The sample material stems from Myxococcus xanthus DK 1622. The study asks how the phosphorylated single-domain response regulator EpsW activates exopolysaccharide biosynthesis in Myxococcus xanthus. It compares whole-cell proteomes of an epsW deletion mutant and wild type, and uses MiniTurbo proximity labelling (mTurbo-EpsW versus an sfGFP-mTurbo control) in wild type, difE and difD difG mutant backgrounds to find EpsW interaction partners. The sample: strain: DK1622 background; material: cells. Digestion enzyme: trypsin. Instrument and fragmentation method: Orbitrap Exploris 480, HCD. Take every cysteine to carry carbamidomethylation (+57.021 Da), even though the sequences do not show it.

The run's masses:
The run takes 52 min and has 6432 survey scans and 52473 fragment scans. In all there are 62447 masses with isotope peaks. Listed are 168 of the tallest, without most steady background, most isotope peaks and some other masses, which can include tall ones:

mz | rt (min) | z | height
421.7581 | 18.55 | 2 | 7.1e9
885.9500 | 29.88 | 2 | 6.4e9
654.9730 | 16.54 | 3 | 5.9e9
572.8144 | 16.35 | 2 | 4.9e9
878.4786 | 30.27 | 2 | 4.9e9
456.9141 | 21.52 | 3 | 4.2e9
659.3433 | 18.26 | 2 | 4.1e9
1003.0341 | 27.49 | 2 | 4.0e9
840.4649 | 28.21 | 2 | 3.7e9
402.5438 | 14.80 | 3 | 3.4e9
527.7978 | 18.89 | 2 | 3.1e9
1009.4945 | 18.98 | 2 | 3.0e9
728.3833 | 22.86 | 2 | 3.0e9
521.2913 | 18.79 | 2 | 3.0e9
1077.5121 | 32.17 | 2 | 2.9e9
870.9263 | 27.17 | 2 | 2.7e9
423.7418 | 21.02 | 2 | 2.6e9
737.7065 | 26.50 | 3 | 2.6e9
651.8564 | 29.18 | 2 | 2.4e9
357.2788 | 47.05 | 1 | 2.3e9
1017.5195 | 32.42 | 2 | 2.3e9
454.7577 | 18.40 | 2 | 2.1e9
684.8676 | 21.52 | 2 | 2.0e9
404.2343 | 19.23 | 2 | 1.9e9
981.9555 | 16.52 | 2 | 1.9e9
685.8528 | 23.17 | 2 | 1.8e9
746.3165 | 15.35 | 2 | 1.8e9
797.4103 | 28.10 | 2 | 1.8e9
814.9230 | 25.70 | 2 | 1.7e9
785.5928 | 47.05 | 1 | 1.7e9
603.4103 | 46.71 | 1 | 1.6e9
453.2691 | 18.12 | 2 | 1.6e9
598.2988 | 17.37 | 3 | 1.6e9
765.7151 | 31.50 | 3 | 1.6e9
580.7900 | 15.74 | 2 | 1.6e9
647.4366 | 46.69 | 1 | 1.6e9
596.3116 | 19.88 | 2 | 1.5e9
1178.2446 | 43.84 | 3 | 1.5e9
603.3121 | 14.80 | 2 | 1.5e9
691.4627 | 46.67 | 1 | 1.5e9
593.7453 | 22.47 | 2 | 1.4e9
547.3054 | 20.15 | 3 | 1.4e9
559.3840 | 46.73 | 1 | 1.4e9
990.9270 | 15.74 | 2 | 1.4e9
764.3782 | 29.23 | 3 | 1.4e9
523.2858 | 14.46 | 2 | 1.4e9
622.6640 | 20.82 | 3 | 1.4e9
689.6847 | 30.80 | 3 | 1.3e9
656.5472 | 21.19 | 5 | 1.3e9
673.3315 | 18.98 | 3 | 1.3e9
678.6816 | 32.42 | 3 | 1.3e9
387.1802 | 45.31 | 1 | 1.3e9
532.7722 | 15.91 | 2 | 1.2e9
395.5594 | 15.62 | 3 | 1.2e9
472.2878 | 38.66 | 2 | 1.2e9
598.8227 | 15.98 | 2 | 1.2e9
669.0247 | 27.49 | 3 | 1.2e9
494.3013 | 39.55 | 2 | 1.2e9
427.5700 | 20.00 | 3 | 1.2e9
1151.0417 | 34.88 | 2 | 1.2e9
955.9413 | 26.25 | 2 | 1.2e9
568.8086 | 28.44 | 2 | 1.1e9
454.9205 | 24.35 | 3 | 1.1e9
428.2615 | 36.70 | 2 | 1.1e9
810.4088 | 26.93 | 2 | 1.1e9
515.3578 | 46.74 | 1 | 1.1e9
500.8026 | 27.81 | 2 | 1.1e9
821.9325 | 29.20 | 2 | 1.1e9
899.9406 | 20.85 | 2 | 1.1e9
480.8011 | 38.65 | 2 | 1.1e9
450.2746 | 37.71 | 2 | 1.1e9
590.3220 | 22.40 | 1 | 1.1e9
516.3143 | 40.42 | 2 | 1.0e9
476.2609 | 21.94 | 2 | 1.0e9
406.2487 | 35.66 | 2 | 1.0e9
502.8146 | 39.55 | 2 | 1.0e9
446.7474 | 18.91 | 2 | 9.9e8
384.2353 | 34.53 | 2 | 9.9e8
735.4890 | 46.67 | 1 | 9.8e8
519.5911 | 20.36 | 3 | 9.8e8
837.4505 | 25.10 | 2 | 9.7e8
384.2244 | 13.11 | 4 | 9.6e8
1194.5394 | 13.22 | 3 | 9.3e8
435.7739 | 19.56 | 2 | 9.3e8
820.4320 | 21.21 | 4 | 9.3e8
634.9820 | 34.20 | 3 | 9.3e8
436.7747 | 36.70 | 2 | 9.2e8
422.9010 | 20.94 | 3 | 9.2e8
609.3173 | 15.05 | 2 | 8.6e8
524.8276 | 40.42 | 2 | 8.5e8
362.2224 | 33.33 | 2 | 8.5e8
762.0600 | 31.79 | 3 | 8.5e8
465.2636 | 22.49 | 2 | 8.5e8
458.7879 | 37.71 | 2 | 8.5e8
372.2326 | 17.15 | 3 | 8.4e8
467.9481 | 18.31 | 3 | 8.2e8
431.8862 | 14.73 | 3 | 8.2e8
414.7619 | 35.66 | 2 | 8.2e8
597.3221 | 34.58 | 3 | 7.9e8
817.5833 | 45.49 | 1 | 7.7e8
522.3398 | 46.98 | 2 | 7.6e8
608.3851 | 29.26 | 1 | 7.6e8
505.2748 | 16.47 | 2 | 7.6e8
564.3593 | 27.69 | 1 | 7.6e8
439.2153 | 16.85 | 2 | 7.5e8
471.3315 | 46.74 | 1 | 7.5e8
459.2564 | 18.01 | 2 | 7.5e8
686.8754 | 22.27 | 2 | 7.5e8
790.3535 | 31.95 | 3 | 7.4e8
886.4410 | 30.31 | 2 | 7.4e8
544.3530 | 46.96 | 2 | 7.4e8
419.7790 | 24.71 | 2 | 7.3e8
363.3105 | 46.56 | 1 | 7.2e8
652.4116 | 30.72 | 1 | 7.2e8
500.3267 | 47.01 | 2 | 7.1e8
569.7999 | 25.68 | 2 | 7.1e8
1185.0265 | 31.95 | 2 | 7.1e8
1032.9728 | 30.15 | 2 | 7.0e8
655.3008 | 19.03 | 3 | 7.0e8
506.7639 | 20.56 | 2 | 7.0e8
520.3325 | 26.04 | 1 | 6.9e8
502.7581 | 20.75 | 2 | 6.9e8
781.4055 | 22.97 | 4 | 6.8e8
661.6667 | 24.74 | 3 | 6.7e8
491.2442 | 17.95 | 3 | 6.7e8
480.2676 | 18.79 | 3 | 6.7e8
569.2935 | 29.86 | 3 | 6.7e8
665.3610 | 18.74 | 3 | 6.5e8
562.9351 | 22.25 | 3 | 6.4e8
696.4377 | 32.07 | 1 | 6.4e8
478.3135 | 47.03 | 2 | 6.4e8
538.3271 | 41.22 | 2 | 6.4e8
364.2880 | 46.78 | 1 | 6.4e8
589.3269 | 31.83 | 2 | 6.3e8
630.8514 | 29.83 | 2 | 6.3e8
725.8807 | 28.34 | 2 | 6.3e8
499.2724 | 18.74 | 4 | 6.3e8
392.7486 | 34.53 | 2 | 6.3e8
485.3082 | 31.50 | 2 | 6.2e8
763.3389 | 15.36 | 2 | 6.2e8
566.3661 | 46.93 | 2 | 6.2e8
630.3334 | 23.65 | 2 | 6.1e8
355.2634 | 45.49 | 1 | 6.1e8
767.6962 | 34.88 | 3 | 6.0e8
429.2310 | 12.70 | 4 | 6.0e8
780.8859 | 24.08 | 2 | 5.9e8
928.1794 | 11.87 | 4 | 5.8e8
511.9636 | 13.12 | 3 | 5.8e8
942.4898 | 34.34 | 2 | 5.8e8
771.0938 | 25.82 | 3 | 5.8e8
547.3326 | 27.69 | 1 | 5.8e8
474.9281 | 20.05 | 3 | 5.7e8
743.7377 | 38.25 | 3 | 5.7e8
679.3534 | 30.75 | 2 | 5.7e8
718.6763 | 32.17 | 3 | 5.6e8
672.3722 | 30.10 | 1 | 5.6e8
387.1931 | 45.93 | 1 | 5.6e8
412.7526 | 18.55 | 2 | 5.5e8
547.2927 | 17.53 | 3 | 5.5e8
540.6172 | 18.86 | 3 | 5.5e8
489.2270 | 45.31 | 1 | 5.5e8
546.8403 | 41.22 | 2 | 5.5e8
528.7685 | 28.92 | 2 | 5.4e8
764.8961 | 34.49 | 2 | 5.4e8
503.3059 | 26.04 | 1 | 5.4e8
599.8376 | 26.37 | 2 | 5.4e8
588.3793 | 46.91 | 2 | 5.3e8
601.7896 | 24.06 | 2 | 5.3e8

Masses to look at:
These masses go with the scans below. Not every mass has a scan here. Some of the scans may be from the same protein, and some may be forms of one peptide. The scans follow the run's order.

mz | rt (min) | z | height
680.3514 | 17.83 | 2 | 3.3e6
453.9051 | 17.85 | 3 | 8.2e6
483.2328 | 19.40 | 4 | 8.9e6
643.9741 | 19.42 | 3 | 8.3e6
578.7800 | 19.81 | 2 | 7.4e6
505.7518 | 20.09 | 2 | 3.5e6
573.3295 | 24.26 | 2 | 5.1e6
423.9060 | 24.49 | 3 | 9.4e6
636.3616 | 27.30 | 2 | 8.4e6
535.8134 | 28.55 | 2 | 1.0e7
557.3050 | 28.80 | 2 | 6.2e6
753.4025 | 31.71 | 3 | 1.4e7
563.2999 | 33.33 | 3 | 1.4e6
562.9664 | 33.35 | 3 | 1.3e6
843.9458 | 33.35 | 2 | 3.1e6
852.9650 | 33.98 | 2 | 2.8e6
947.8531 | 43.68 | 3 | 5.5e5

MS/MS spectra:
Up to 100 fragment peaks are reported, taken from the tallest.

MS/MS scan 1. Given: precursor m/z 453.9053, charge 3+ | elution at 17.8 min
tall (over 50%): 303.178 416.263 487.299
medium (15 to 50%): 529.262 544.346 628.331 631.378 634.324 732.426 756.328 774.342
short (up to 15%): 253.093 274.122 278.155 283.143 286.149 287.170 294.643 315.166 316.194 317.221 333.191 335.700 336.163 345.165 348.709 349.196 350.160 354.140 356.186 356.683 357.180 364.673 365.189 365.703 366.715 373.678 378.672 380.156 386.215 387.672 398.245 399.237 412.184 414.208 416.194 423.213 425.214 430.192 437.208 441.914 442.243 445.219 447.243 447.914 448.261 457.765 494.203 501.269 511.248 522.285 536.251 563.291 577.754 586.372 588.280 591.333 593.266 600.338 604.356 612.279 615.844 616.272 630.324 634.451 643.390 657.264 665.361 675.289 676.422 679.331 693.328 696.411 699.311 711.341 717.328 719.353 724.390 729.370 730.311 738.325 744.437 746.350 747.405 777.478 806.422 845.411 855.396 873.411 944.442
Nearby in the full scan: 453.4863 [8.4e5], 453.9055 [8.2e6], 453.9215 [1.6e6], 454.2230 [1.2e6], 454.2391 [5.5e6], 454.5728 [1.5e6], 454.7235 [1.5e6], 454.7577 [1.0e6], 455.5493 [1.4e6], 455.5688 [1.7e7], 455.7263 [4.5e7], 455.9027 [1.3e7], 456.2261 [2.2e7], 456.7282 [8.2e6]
Candidates, best first:
#1 THDVYTGVALAGR | confident
Labelled peaks:
487.299  y5
303.178  y3
416.263  y4
774.342  b7
756.328  b7-H2O
643.390  y7
873.411  b8
354.140  b3
616.272  b5
944.442  b9
586.372  y6
286.149  y3-NH3
378.672  b7-H2O(2+)
845.411  a8
437.208  b8(2+)
699.311  b6-H2O
717.328  b6
855.396  b8-H2O
350.160  b6-H2O(2+)
744.437  y8
588.280  a5
746.350  a7
253.093  internal HD
399.237  y4-NH3
387.672  b7(2+)
Probably co-isolated: KGDEVVTSGGILGK (3+), giving y3 317.221, b4 430.192, b5 529.262, y6 544.346, b6 628.331, y7 631.378, y8 732.426

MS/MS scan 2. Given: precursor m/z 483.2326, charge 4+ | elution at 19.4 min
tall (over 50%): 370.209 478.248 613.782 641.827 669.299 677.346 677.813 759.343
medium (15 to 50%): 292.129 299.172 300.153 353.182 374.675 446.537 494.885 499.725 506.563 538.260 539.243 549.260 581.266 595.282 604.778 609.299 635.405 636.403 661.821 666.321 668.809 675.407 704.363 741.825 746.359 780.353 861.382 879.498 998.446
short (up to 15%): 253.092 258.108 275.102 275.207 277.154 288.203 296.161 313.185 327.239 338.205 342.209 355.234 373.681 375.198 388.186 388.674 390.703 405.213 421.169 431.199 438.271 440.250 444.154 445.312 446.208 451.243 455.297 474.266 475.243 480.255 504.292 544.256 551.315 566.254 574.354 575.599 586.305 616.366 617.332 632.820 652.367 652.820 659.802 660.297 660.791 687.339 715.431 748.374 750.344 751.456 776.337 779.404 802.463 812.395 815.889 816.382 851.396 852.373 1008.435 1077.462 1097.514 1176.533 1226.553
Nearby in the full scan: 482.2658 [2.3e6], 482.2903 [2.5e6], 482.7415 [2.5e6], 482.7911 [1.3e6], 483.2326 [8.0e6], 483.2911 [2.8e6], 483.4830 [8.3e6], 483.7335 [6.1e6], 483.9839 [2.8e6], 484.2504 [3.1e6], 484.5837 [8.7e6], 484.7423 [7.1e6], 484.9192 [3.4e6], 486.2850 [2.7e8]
Candidates, best first:
#1 AVELYQEVHDHAYEAR | confident
Labelled peaks:
759.343  y12(2+)
669.299  y11-NH3(2+)
613.782  y10(2+)
677.813  y11(2+)
499.725  y8(2+)
549.260  y9(2+)
746.359  y6
609.299  y5
861.382  y7
506.563  y12(3+)
668.809  y11-H2O(2+)
604.778  y10-H2O(2+)
292.129  internal YQ
538.260  y4
998.446  y8
704.363  b6
300.153  b3
816.382  b7-NH3
253.092  internal HD
375.198  y3
421.169  internal YQE
258.108  internal QE
815.889  y13(2+)
373.681  y6(2+)
544.256  y13(3+)
1097.514  y9
431.199  y7(2+)
687.339  b6-NH3
277.154  internal LY
1226.553  y10
405.213  internal LYQ
750.344  y12-H2O(2+)

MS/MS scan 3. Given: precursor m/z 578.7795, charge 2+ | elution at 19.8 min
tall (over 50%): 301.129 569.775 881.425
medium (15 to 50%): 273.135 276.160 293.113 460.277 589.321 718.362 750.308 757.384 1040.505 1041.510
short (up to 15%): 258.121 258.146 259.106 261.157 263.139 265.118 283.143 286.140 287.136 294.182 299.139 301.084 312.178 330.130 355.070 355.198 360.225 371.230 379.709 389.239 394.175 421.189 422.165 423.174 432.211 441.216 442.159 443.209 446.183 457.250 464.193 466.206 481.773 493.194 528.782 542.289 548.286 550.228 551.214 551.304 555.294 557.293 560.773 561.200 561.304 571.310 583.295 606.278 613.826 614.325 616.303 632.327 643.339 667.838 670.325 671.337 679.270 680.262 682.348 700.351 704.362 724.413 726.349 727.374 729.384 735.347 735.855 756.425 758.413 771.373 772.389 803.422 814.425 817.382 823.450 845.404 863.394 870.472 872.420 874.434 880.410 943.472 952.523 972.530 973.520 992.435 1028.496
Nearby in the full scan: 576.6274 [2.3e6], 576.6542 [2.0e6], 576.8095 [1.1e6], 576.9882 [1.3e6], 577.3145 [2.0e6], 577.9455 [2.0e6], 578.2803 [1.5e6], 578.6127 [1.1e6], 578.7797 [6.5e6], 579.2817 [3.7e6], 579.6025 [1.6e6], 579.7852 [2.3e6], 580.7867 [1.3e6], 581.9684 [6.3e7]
Candidates, best first:
#1 QFYEEALEK | confident
Labelled peaks:
569.775  prec-H2O(2+)
881.425  y7
718.362  y6
589.321  y5
460.277  y4
750.308  b6-H2O
293.113  internal YE
700.351  y6-H2O
258.146  y2-H2O
863.394  b7-H2O
389.239  y3
265.118  internal YE-CO
441.216  y7(2+)
992.435  b8-H2O
1028.496  y8
258.121  b2-H2O
571.310  y5-H2O
679.270  b5-H2O
330.130  internal EEA
680.262  b5-NH3
432.211  y7-H2O(2+)
259.106  b2-NH3
493.194  internal YEEA
421.189  b3-H2O
371.230  y3-H2O
551.214  b4-NH3
550.228  b4-H2O

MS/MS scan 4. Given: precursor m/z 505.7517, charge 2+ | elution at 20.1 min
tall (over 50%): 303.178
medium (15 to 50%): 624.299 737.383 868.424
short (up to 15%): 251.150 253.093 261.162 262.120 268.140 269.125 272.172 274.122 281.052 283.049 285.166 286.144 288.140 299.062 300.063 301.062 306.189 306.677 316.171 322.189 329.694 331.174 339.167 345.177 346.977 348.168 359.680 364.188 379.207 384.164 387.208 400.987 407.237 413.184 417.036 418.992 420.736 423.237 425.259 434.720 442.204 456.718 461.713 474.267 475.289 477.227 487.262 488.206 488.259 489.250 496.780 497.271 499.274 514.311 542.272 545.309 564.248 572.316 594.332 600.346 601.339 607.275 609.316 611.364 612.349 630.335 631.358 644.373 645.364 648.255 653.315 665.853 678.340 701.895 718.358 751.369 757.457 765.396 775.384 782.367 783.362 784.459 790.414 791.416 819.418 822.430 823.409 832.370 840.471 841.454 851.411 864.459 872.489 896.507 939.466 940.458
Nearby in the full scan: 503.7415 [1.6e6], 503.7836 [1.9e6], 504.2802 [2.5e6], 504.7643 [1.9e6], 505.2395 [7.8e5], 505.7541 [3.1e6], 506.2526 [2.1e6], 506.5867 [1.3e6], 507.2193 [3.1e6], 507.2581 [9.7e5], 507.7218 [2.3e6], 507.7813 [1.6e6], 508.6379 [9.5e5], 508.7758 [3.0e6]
Candidates, best first:
#1 AAMLFNESK | confident
Labelled peaks:
624.299  y5
737.383  y6
868.424  y7
274.122  b3
477.227  y4
939.466  y8
345.177  y3-H2O
434.720  y7(2+)
316.171  internal AML
387.208  b4
607.275  y5-NH3

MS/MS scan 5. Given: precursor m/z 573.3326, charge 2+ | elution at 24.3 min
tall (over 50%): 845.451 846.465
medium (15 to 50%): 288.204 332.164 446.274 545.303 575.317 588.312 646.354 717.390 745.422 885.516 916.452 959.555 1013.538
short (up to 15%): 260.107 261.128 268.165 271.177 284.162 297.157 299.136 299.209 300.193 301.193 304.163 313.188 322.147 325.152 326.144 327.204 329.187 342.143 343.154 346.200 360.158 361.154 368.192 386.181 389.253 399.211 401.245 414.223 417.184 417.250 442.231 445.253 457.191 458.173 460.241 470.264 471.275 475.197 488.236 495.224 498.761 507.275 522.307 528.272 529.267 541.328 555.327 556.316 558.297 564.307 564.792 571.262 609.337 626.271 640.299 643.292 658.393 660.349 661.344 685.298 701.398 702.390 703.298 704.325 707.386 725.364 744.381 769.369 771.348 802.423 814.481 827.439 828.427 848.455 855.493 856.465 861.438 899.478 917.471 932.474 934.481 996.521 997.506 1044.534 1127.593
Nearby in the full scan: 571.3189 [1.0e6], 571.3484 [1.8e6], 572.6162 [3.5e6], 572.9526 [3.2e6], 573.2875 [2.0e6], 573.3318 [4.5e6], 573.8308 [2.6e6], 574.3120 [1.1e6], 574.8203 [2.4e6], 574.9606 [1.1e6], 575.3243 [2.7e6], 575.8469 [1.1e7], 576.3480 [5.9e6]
Candidates, best first:
#1 SVITSIQLER | confident
Labelled peaks:
846.465  y7
959.555  y8
745.422  y6
545.303  y4
658.393  y5
417.250  y3
300.193  b3
304.163  y2
401.245  b4
528.272  y4-NH3
471.275  y8-H2O(2+)
470.264  b5-H2O
Probably co-isolated: DIMGATNPAQAAEGTIR (3+), giving y2 288.204, b3 360.158, y3 389.253, b4 417.184, y4 446.274, y5 575.317, y6 646.354, y7 717.390, y8 845.451, y10 1013.538, y11 1127.593

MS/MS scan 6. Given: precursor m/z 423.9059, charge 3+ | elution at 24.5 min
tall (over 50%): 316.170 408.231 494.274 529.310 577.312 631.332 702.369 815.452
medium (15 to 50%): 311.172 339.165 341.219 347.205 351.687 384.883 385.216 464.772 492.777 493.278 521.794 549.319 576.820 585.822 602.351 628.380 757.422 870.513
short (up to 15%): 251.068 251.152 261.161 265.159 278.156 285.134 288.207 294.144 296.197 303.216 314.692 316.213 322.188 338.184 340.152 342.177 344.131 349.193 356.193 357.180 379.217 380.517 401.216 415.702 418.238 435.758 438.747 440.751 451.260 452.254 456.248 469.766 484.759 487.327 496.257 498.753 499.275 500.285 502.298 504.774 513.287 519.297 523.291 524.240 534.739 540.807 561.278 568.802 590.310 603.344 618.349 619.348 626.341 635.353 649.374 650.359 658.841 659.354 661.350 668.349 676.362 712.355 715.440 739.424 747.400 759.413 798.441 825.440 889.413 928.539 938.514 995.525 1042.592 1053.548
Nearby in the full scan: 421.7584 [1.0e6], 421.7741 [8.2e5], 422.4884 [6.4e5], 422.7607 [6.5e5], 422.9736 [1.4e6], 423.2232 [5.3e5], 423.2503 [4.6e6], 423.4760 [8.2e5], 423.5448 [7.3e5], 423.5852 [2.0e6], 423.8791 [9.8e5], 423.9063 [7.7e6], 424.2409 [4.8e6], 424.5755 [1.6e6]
Candidates, best first:
#1 VQNILAHFTAR | confident
Labelled peaks:
815.452  y7
702.369  y6
577.312  y10-NH3(2+)
631.332  y5
494.274  y4
408.231  y7(2+)
316.170  y5(2+)
521.794  y9(2+)
576.820  y10-H2O(2+)
351.687  y6(2+)
464.772  y8(2+)
341.219  internal NIL
347.205  y3
585.822  y10(2+)
928.539  y8
356.193  internal QNI
285.134  internal HF
322.188  internal LAH
342.177  b3
759.413  b7-NH3

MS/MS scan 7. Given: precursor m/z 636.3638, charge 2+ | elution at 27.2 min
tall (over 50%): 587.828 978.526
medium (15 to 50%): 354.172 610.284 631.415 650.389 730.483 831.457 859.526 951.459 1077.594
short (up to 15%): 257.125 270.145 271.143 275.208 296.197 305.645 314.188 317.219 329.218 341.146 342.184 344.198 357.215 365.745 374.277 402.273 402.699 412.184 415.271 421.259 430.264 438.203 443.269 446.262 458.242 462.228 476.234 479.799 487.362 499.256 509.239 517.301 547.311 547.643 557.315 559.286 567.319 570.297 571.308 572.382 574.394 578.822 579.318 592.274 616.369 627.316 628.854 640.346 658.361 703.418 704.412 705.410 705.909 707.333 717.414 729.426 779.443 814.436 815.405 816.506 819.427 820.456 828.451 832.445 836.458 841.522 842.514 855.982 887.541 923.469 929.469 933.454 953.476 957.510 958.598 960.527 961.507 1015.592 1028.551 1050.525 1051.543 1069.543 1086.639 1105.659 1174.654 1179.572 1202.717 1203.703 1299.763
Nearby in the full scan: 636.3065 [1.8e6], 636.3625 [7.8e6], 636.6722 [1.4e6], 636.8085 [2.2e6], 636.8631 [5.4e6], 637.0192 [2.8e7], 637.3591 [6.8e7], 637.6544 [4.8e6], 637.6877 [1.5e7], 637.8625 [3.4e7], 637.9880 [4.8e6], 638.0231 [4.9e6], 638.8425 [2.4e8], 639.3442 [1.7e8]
Candidates, best first:
#1 GQAQALMGLGVVK | leaning
Labelled peaks:
887.541  y9
703.418  y7
816.506  y8
1086.639  y11
572.382  y6
257.125  b3
1015.592  y10
402.273  y4

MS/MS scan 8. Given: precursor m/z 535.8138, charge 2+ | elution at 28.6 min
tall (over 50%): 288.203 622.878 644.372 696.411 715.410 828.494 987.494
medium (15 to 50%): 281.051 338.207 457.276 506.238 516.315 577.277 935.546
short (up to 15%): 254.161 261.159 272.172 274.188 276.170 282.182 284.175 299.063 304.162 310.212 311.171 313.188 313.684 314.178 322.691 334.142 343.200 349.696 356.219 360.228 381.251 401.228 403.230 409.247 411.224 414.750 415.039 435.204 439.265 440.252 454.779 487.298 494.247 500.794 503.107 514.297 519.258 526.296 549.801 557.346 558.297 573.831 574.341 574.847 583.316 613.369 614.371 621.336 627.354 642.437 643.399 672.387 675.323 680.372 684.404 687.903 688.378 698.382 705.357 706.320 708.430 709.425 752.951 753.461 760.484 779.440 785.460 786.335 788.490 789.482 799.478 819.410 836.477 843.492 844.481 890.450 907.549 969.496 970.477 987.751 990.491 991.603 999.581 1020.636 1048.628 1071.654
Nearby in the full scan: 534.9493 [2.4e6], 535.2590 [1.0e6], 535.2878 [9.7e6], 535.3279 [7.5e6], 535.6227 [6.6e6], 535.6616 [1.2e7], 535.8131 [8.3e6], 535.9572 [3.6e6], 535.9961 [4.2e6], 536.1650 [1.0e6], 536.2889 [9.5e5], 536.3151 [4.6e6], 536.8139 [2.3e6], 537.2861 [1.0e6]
Candidates, best first:
#1 ELLAQLDIR | confident
Labelled peaks:
715.410  y6
828.494  y7
644.372  y5
288.203  y2
338.207  b3-H2O
516.315  y4
403.230  y3
356.219  b3
409.247  b4-H2O
698.382  y6-NH3
313.684  y5-H2O(2+)
313.188  internal LAQ
314.178  y5-NH3(2+)
322.691  y5(2+)
414.750  y7(2+)
349.696  y6-NH3(2+)
Probably co-isolated: VELFKPALEAAMER (3+), giving y2 304.162, y3 435.204, y4 506.238, y5 577.277, y6 706.320, b7 785.460, y9 987.494

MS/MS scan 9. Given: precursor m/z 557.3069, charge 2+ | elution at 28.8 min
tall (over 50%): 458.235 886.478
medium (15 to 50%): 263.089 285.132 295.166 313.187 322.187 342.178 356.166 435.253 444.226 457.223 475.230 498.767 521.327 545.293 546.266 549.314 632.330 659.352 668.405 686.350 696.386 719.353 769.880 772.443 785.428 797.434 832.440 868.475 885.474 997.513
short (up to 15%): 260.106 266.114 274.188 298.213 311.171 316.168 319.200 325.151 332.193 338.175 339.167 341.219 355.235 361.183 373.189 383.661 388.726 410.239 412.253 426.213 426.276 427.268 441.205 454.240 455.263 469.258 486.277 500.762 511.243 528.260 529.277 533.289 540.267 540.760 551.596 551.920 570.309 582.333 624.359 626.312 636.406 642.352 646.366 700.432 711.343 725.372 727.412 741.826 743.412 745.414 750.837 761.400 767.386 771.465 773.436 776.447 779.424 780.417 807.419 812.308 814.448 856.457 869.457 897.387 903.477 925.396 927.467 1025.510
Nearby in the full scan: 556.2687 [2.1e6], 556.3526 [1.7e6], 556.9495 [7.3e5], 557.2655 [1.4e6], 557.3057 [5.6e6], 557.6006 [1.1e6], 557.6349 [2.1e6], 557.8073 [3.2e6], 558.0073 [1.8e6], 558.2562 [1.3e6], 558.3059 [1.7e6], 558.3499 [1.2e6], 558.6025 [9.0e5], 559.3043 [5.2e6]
Compared with scan 6, this peptide measures about 156.10 Da lighter. Shared peaks include scan 6's b3. Shifted by that mass: scan 6's y4 to 338.175 (y3 here), y5 to 475.230 (y4 here), y6 to 546.266 (y5 here), y7 to 659.352 (y6 here), y8 to 772.443 (y7 here).
Candidates, best first:
#1 VQNILAHFTA | confident
Labelled peaks:
886.478  y8
659.352  y6
475.230  y4
342.178  b3
546.266  y5
772.443  y7
997.513  y9-NH3
322.187  internal LAH
457.223  y4-H2O
868.475  y8-H2O
498.767  y9-H2O(2+)
869.457  y8-NH3
341.219  internal NIL
469.258  internal LAHF
338.175  y3
455.263  b4
325.151  b3-NH3
528.260  y5-H2O
776.447  b7
427.268  a4
298.213  internal ILA
388.726  b7(2+)

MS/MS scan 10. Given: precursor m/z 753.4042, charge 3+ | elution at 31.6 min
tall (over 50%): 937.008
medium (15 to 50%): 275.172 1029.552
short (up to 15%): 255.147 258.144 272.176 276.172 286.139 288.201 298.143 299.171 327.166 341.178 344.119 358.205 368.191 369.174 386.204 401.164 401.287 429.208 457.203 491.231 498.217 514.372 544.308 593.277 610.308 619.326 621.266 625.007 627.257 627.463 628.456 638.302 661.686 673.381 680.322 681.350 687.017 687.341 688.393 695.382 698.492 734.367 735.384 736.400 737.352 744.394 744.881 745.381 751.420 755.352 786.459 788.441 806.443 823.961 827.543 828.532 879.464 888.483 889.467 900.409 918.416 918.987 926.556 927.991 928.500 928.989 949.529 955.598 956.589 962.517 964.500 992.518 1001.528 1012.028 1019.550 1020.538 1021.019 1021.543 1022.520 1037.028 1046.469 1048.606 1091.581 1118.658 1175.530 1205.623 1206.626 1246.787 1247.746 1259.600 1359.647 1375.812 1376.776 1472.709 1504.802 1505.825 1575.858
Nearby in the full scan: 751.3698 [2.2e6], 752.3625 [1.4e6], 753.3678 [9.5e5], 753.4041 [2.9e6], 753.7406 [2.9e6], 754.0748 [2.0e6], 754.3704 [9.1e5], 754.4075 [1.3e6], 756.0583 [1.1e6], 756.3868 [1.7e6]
Candidates, best first:
#1 SLGQPEAAEEKYQEALILLR | confident
Labelled peaks:
937.008  y16(2+)
1029.552  y18(2+)
823.961  y14(2+)
1118.658  y9
386.204  b4
955.598  y8
258.144  b3
788.441  y13(2+)
401.287  y3
888.483  y15(2+)
827.543  y7
928.500  y16-NH3(2+)
514.372  y4
627.463  y5
698.492  y6
1375.812  y11
298.143  internal PEA
688.393  y11(2+)
369.174  b4-NH3
992.518  y17-NH3(2+)
498.217  internal PEAAE
1021.019  y18-NH3(2+)
1020.538  y18-H2O(2+)
927.991  y16-H2O(2+)
288.201  y2
879.464  y15-H2O(2+)
299.171  internal LGQ
368.191  b4-H2O
1575.858  y13
401.164  internal EAAE
737.352  b8-NH3

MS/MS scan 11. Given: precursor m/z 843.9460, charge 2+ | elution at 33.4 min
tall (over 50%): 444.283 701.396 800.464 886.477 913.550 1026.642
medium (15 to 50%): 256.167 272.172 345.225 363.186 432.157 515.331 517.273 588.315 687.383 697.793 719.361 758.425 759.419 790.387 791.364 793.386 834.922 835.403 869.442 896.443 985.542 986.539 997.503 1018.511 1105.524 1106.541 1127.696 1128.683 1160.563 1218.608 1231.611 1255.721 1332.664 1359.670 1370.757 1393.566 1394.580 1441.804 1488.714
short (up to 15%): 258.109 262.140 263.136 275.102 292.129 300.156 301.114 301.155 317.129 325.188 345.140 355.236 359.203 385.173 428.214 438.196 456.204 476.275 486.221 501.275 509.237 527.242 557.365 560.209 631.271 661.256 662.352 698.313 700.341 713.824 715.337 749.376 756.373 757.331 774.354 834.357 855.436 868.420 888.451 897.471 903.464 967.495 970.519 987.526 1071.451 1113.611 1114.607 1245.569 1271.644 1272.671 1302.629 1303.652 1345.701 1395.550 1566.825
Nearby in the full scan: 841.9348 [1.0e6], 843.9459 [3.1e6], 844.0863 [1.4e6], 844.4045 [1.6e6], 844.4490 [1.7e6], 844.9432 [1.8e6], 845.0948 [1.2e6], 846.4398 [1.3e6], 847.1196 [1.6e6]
Candidates, best first:
#1 MNADQTLLVLASASPR | confident
Labelled peaks:
913.550  y9
701.396  y7
800.464  y8
1026.642  y10
588.315  y6
1127.696  y11
517.273  y5
1370.757  y13
1255.721  y12
272.172  y2
1441.804  y14
432.157  b4
560.209  b5
317.129  b3
757.331  b7-NH3
774.354  b7
359.203  y3
661.256  b6
301.114  internal NAD
345.140  internal DQT
Probably co-isolated: TPEGAAYTFSWLTDK (2+), giving y2 262.140, y3 363.186, b4 385.173, y4 476.275, y5 662.352, b8 791.364, y8 997.503, y9 1160.563, y12 1359.670

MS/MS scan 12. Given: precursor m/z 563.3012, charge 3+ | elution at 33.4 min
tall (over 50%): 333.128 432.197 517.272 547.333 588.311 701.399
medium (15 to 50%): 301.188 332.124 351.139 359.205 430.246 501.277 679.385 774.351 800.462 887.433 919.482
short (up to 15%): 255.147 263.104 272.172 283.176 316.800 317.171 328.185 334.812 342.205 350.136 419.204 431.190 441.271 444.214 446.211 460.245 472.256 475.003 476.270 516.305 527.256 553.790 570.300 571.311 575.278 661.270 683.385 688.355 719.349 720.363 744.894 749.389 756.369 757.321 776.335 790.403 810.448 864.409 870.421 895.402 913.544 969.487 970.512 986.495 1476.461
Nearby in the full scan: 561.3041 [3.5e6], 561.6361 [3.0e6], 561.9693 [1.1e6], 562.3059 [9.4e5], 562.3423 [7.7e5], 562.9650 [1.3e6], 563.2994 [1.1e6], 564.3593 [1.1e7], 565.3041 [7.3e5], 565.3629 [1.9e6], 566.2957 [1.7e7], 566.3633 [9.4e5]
Candidates, best first:
#1 MNADQTLLVLASASPR selected as M+1 | confident
Labelled peaks:
588.311  y6
517.272  y5
701.399  y7
430.246  y4
887.433  b8
800.462  y8
359.205  y3
774.351  b7
986.495  b9
255.147  y2-NH3
683.385  y7-H2O
661.270  b6
272.172  y2
913.544  y9
757.321  b7-NH3
570.300  y6-H2O
969.487  b9-NH3

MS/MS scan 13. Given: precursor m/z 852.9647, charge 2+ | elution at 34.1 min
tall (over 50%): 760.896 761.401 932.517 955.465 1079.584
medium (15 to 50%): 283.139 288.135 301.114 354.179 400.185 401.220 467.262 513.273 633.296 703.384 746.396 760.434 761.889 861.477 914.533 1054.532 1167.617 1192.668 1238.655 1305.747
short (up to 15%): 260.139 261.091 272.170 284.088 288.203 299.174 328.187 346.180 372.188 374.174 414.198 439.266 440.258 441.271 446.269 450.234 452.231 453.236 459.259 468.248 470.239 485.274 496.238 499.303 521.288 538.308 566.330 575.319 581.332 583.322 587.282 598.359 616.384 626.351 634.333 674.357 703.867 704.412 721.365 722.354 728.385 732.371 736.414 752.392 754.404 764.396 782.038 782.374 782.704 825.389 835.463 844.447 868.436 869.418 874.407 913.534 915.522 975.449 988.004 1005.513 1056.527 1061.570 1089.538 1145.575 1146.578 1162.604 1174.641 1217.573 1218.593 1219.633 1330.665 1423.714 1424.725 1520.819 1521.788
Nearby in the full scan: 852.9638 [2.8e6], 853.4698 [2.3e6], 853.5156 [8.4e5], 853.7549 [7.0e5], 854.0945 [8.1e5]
Candidates, best first:
#1 GQDVLLFATGSGISAIR | confident
Labelled peaks:
1079.584  y11
932.517  y10
1192.668  y12
760.434  y8
861.477  y9
301.114  b3
1305.747  y13
513.273  b5
400.185  b4
372.188  a4
328.187  internal DVL
485.274  a5
626.351  b6
1146.578  b12
288.203  y2
441.271  internal DVLL
1089.538  b11
844.447  b8
446.269  y4
598.359  y6-H2O
496.238  b5-NH3
284.088  b3-NH3
1174.641  y12-H2O
1061.570  y11-H2O
616.384  y6

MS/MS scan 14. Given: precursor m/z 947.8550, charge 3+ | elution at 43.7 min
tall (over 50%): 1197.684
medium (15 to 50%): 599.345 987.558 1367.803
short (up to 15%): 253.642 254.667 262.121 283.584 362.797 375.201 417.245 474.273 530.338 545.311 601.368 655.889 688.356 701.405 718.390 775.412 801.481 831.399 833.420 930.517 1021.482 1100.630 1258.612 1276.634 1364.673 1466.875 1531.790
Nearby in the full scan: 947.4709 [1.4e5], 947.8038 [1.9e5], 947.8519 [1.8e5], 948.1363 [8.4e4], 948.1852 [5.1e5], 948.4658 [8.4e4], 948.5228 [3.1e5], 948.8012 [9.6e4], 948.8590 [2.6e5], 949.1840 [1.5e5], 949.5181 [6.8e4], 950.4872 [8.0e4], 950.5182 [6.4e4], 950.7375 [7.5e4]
Candidates, best first:
#1 GGFLVAGVEGSTSNVVGLPLGETVALLER | fairly confident
Labelled peaks:
1197.684  y11
599.345  y11(2+)
987.558  y9
1367.803  y13
375.201  b4
474.273  b5
262.121  b3
701.405  b8
1531.790  b17
545.311  b6
801.481  y7
1100.630  y10
1276.634  b14
1466.875  y14
1258.612  b14-H2O
655.889  y12(2+)
930.517  y8
601.368  y5
417.245  y3
530.338  y4

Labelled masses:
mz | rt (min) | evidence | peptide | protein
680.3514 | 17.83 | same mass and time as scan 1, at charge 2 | THDVYTGVALAGR | MXAN_2642
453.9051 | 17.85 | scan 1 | THDVYTGVALAGR | MXAN_2642
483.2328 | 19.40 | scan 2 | AVELYQEVHDHAYEAR | Tetratricopeptide repeat protein (Q1D2K8)
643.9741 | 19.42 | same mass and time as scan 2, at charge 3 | AVELYQEVHDHAYEAR | Tetratricopeptide repeat protein (Q1D2K8)
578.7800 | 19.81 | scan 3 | QFYEEALEK | Tetratricopeptide repeat protein (Q1D2K8)
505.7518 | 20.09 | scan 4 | AAMLFNESK | Tetratricopeptide repeat protein (Q1D2K8)
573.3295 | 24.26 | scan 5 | SVITSIQLER | Oxidoreductase, NAD-binding (Q1DEA4)
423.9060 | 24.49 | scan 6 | VQNILAHFTAR | Tetratricopeptide repeat protein (Q1D2K8)
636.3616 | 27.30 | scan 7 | GQAQALMGLGVVK (uncertain) | Tetratricopeptide repeat protein (Q1D2K8), if the peptide is right
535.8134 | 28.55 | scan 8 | ELLAQLDIR | MXAN_2642
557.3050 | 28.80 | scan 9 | VQNILAHFTA | Tetratricopeptide repeat protein (Q1D2K8)
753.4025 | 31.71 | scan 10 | SLGQPEAAEEKYQEALILLR | Tetratricopeptide repeat protein (Q1D2K8)
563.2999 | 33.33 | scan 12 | MNADQTLLVLASASPR selected as M+1 | MXAN_2642
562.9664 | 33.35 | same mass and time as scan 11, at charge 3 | MNADQTLLVLASASPR | MXAN_2642
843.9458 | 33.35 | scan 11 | MNADQTLLVLASASPR | MXAN_2642
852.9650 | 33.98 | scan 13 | GQDVLLFATGSGISAIR | Oxidoreductase, NAD-binding (Q1DEA4)
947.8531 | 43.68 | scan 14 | GGFLVAGVEGSTSNVVGLPLGETVALLER | MXAN_2642

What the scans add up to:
- Scans 1, 8, 11, 12 and 14: 4 peptides of dTTP/UTP pyrophosphatase (MXAN_2642, Q1D912). These scans cover residues 1-16, 19-27, 103-115 and 158-186 of its 196 residues.
- Scans 2, 3, 4, 6, 9 and 10: 6 peptides of Tetratricopeptide repeat protein (MXAN_4959, Q1D2K8). These scans cover residues 58-66, 103-111, 129-148, 223-238 and 279-289 of its 291 residues. Scan 7 may belong here too.
- Scans 5 and 13: 2 peptides of Oxidoreductase, NAD-binding (MXAN_0753, Q1DEA4). These scans cover residues 85-111 of its 208 residues.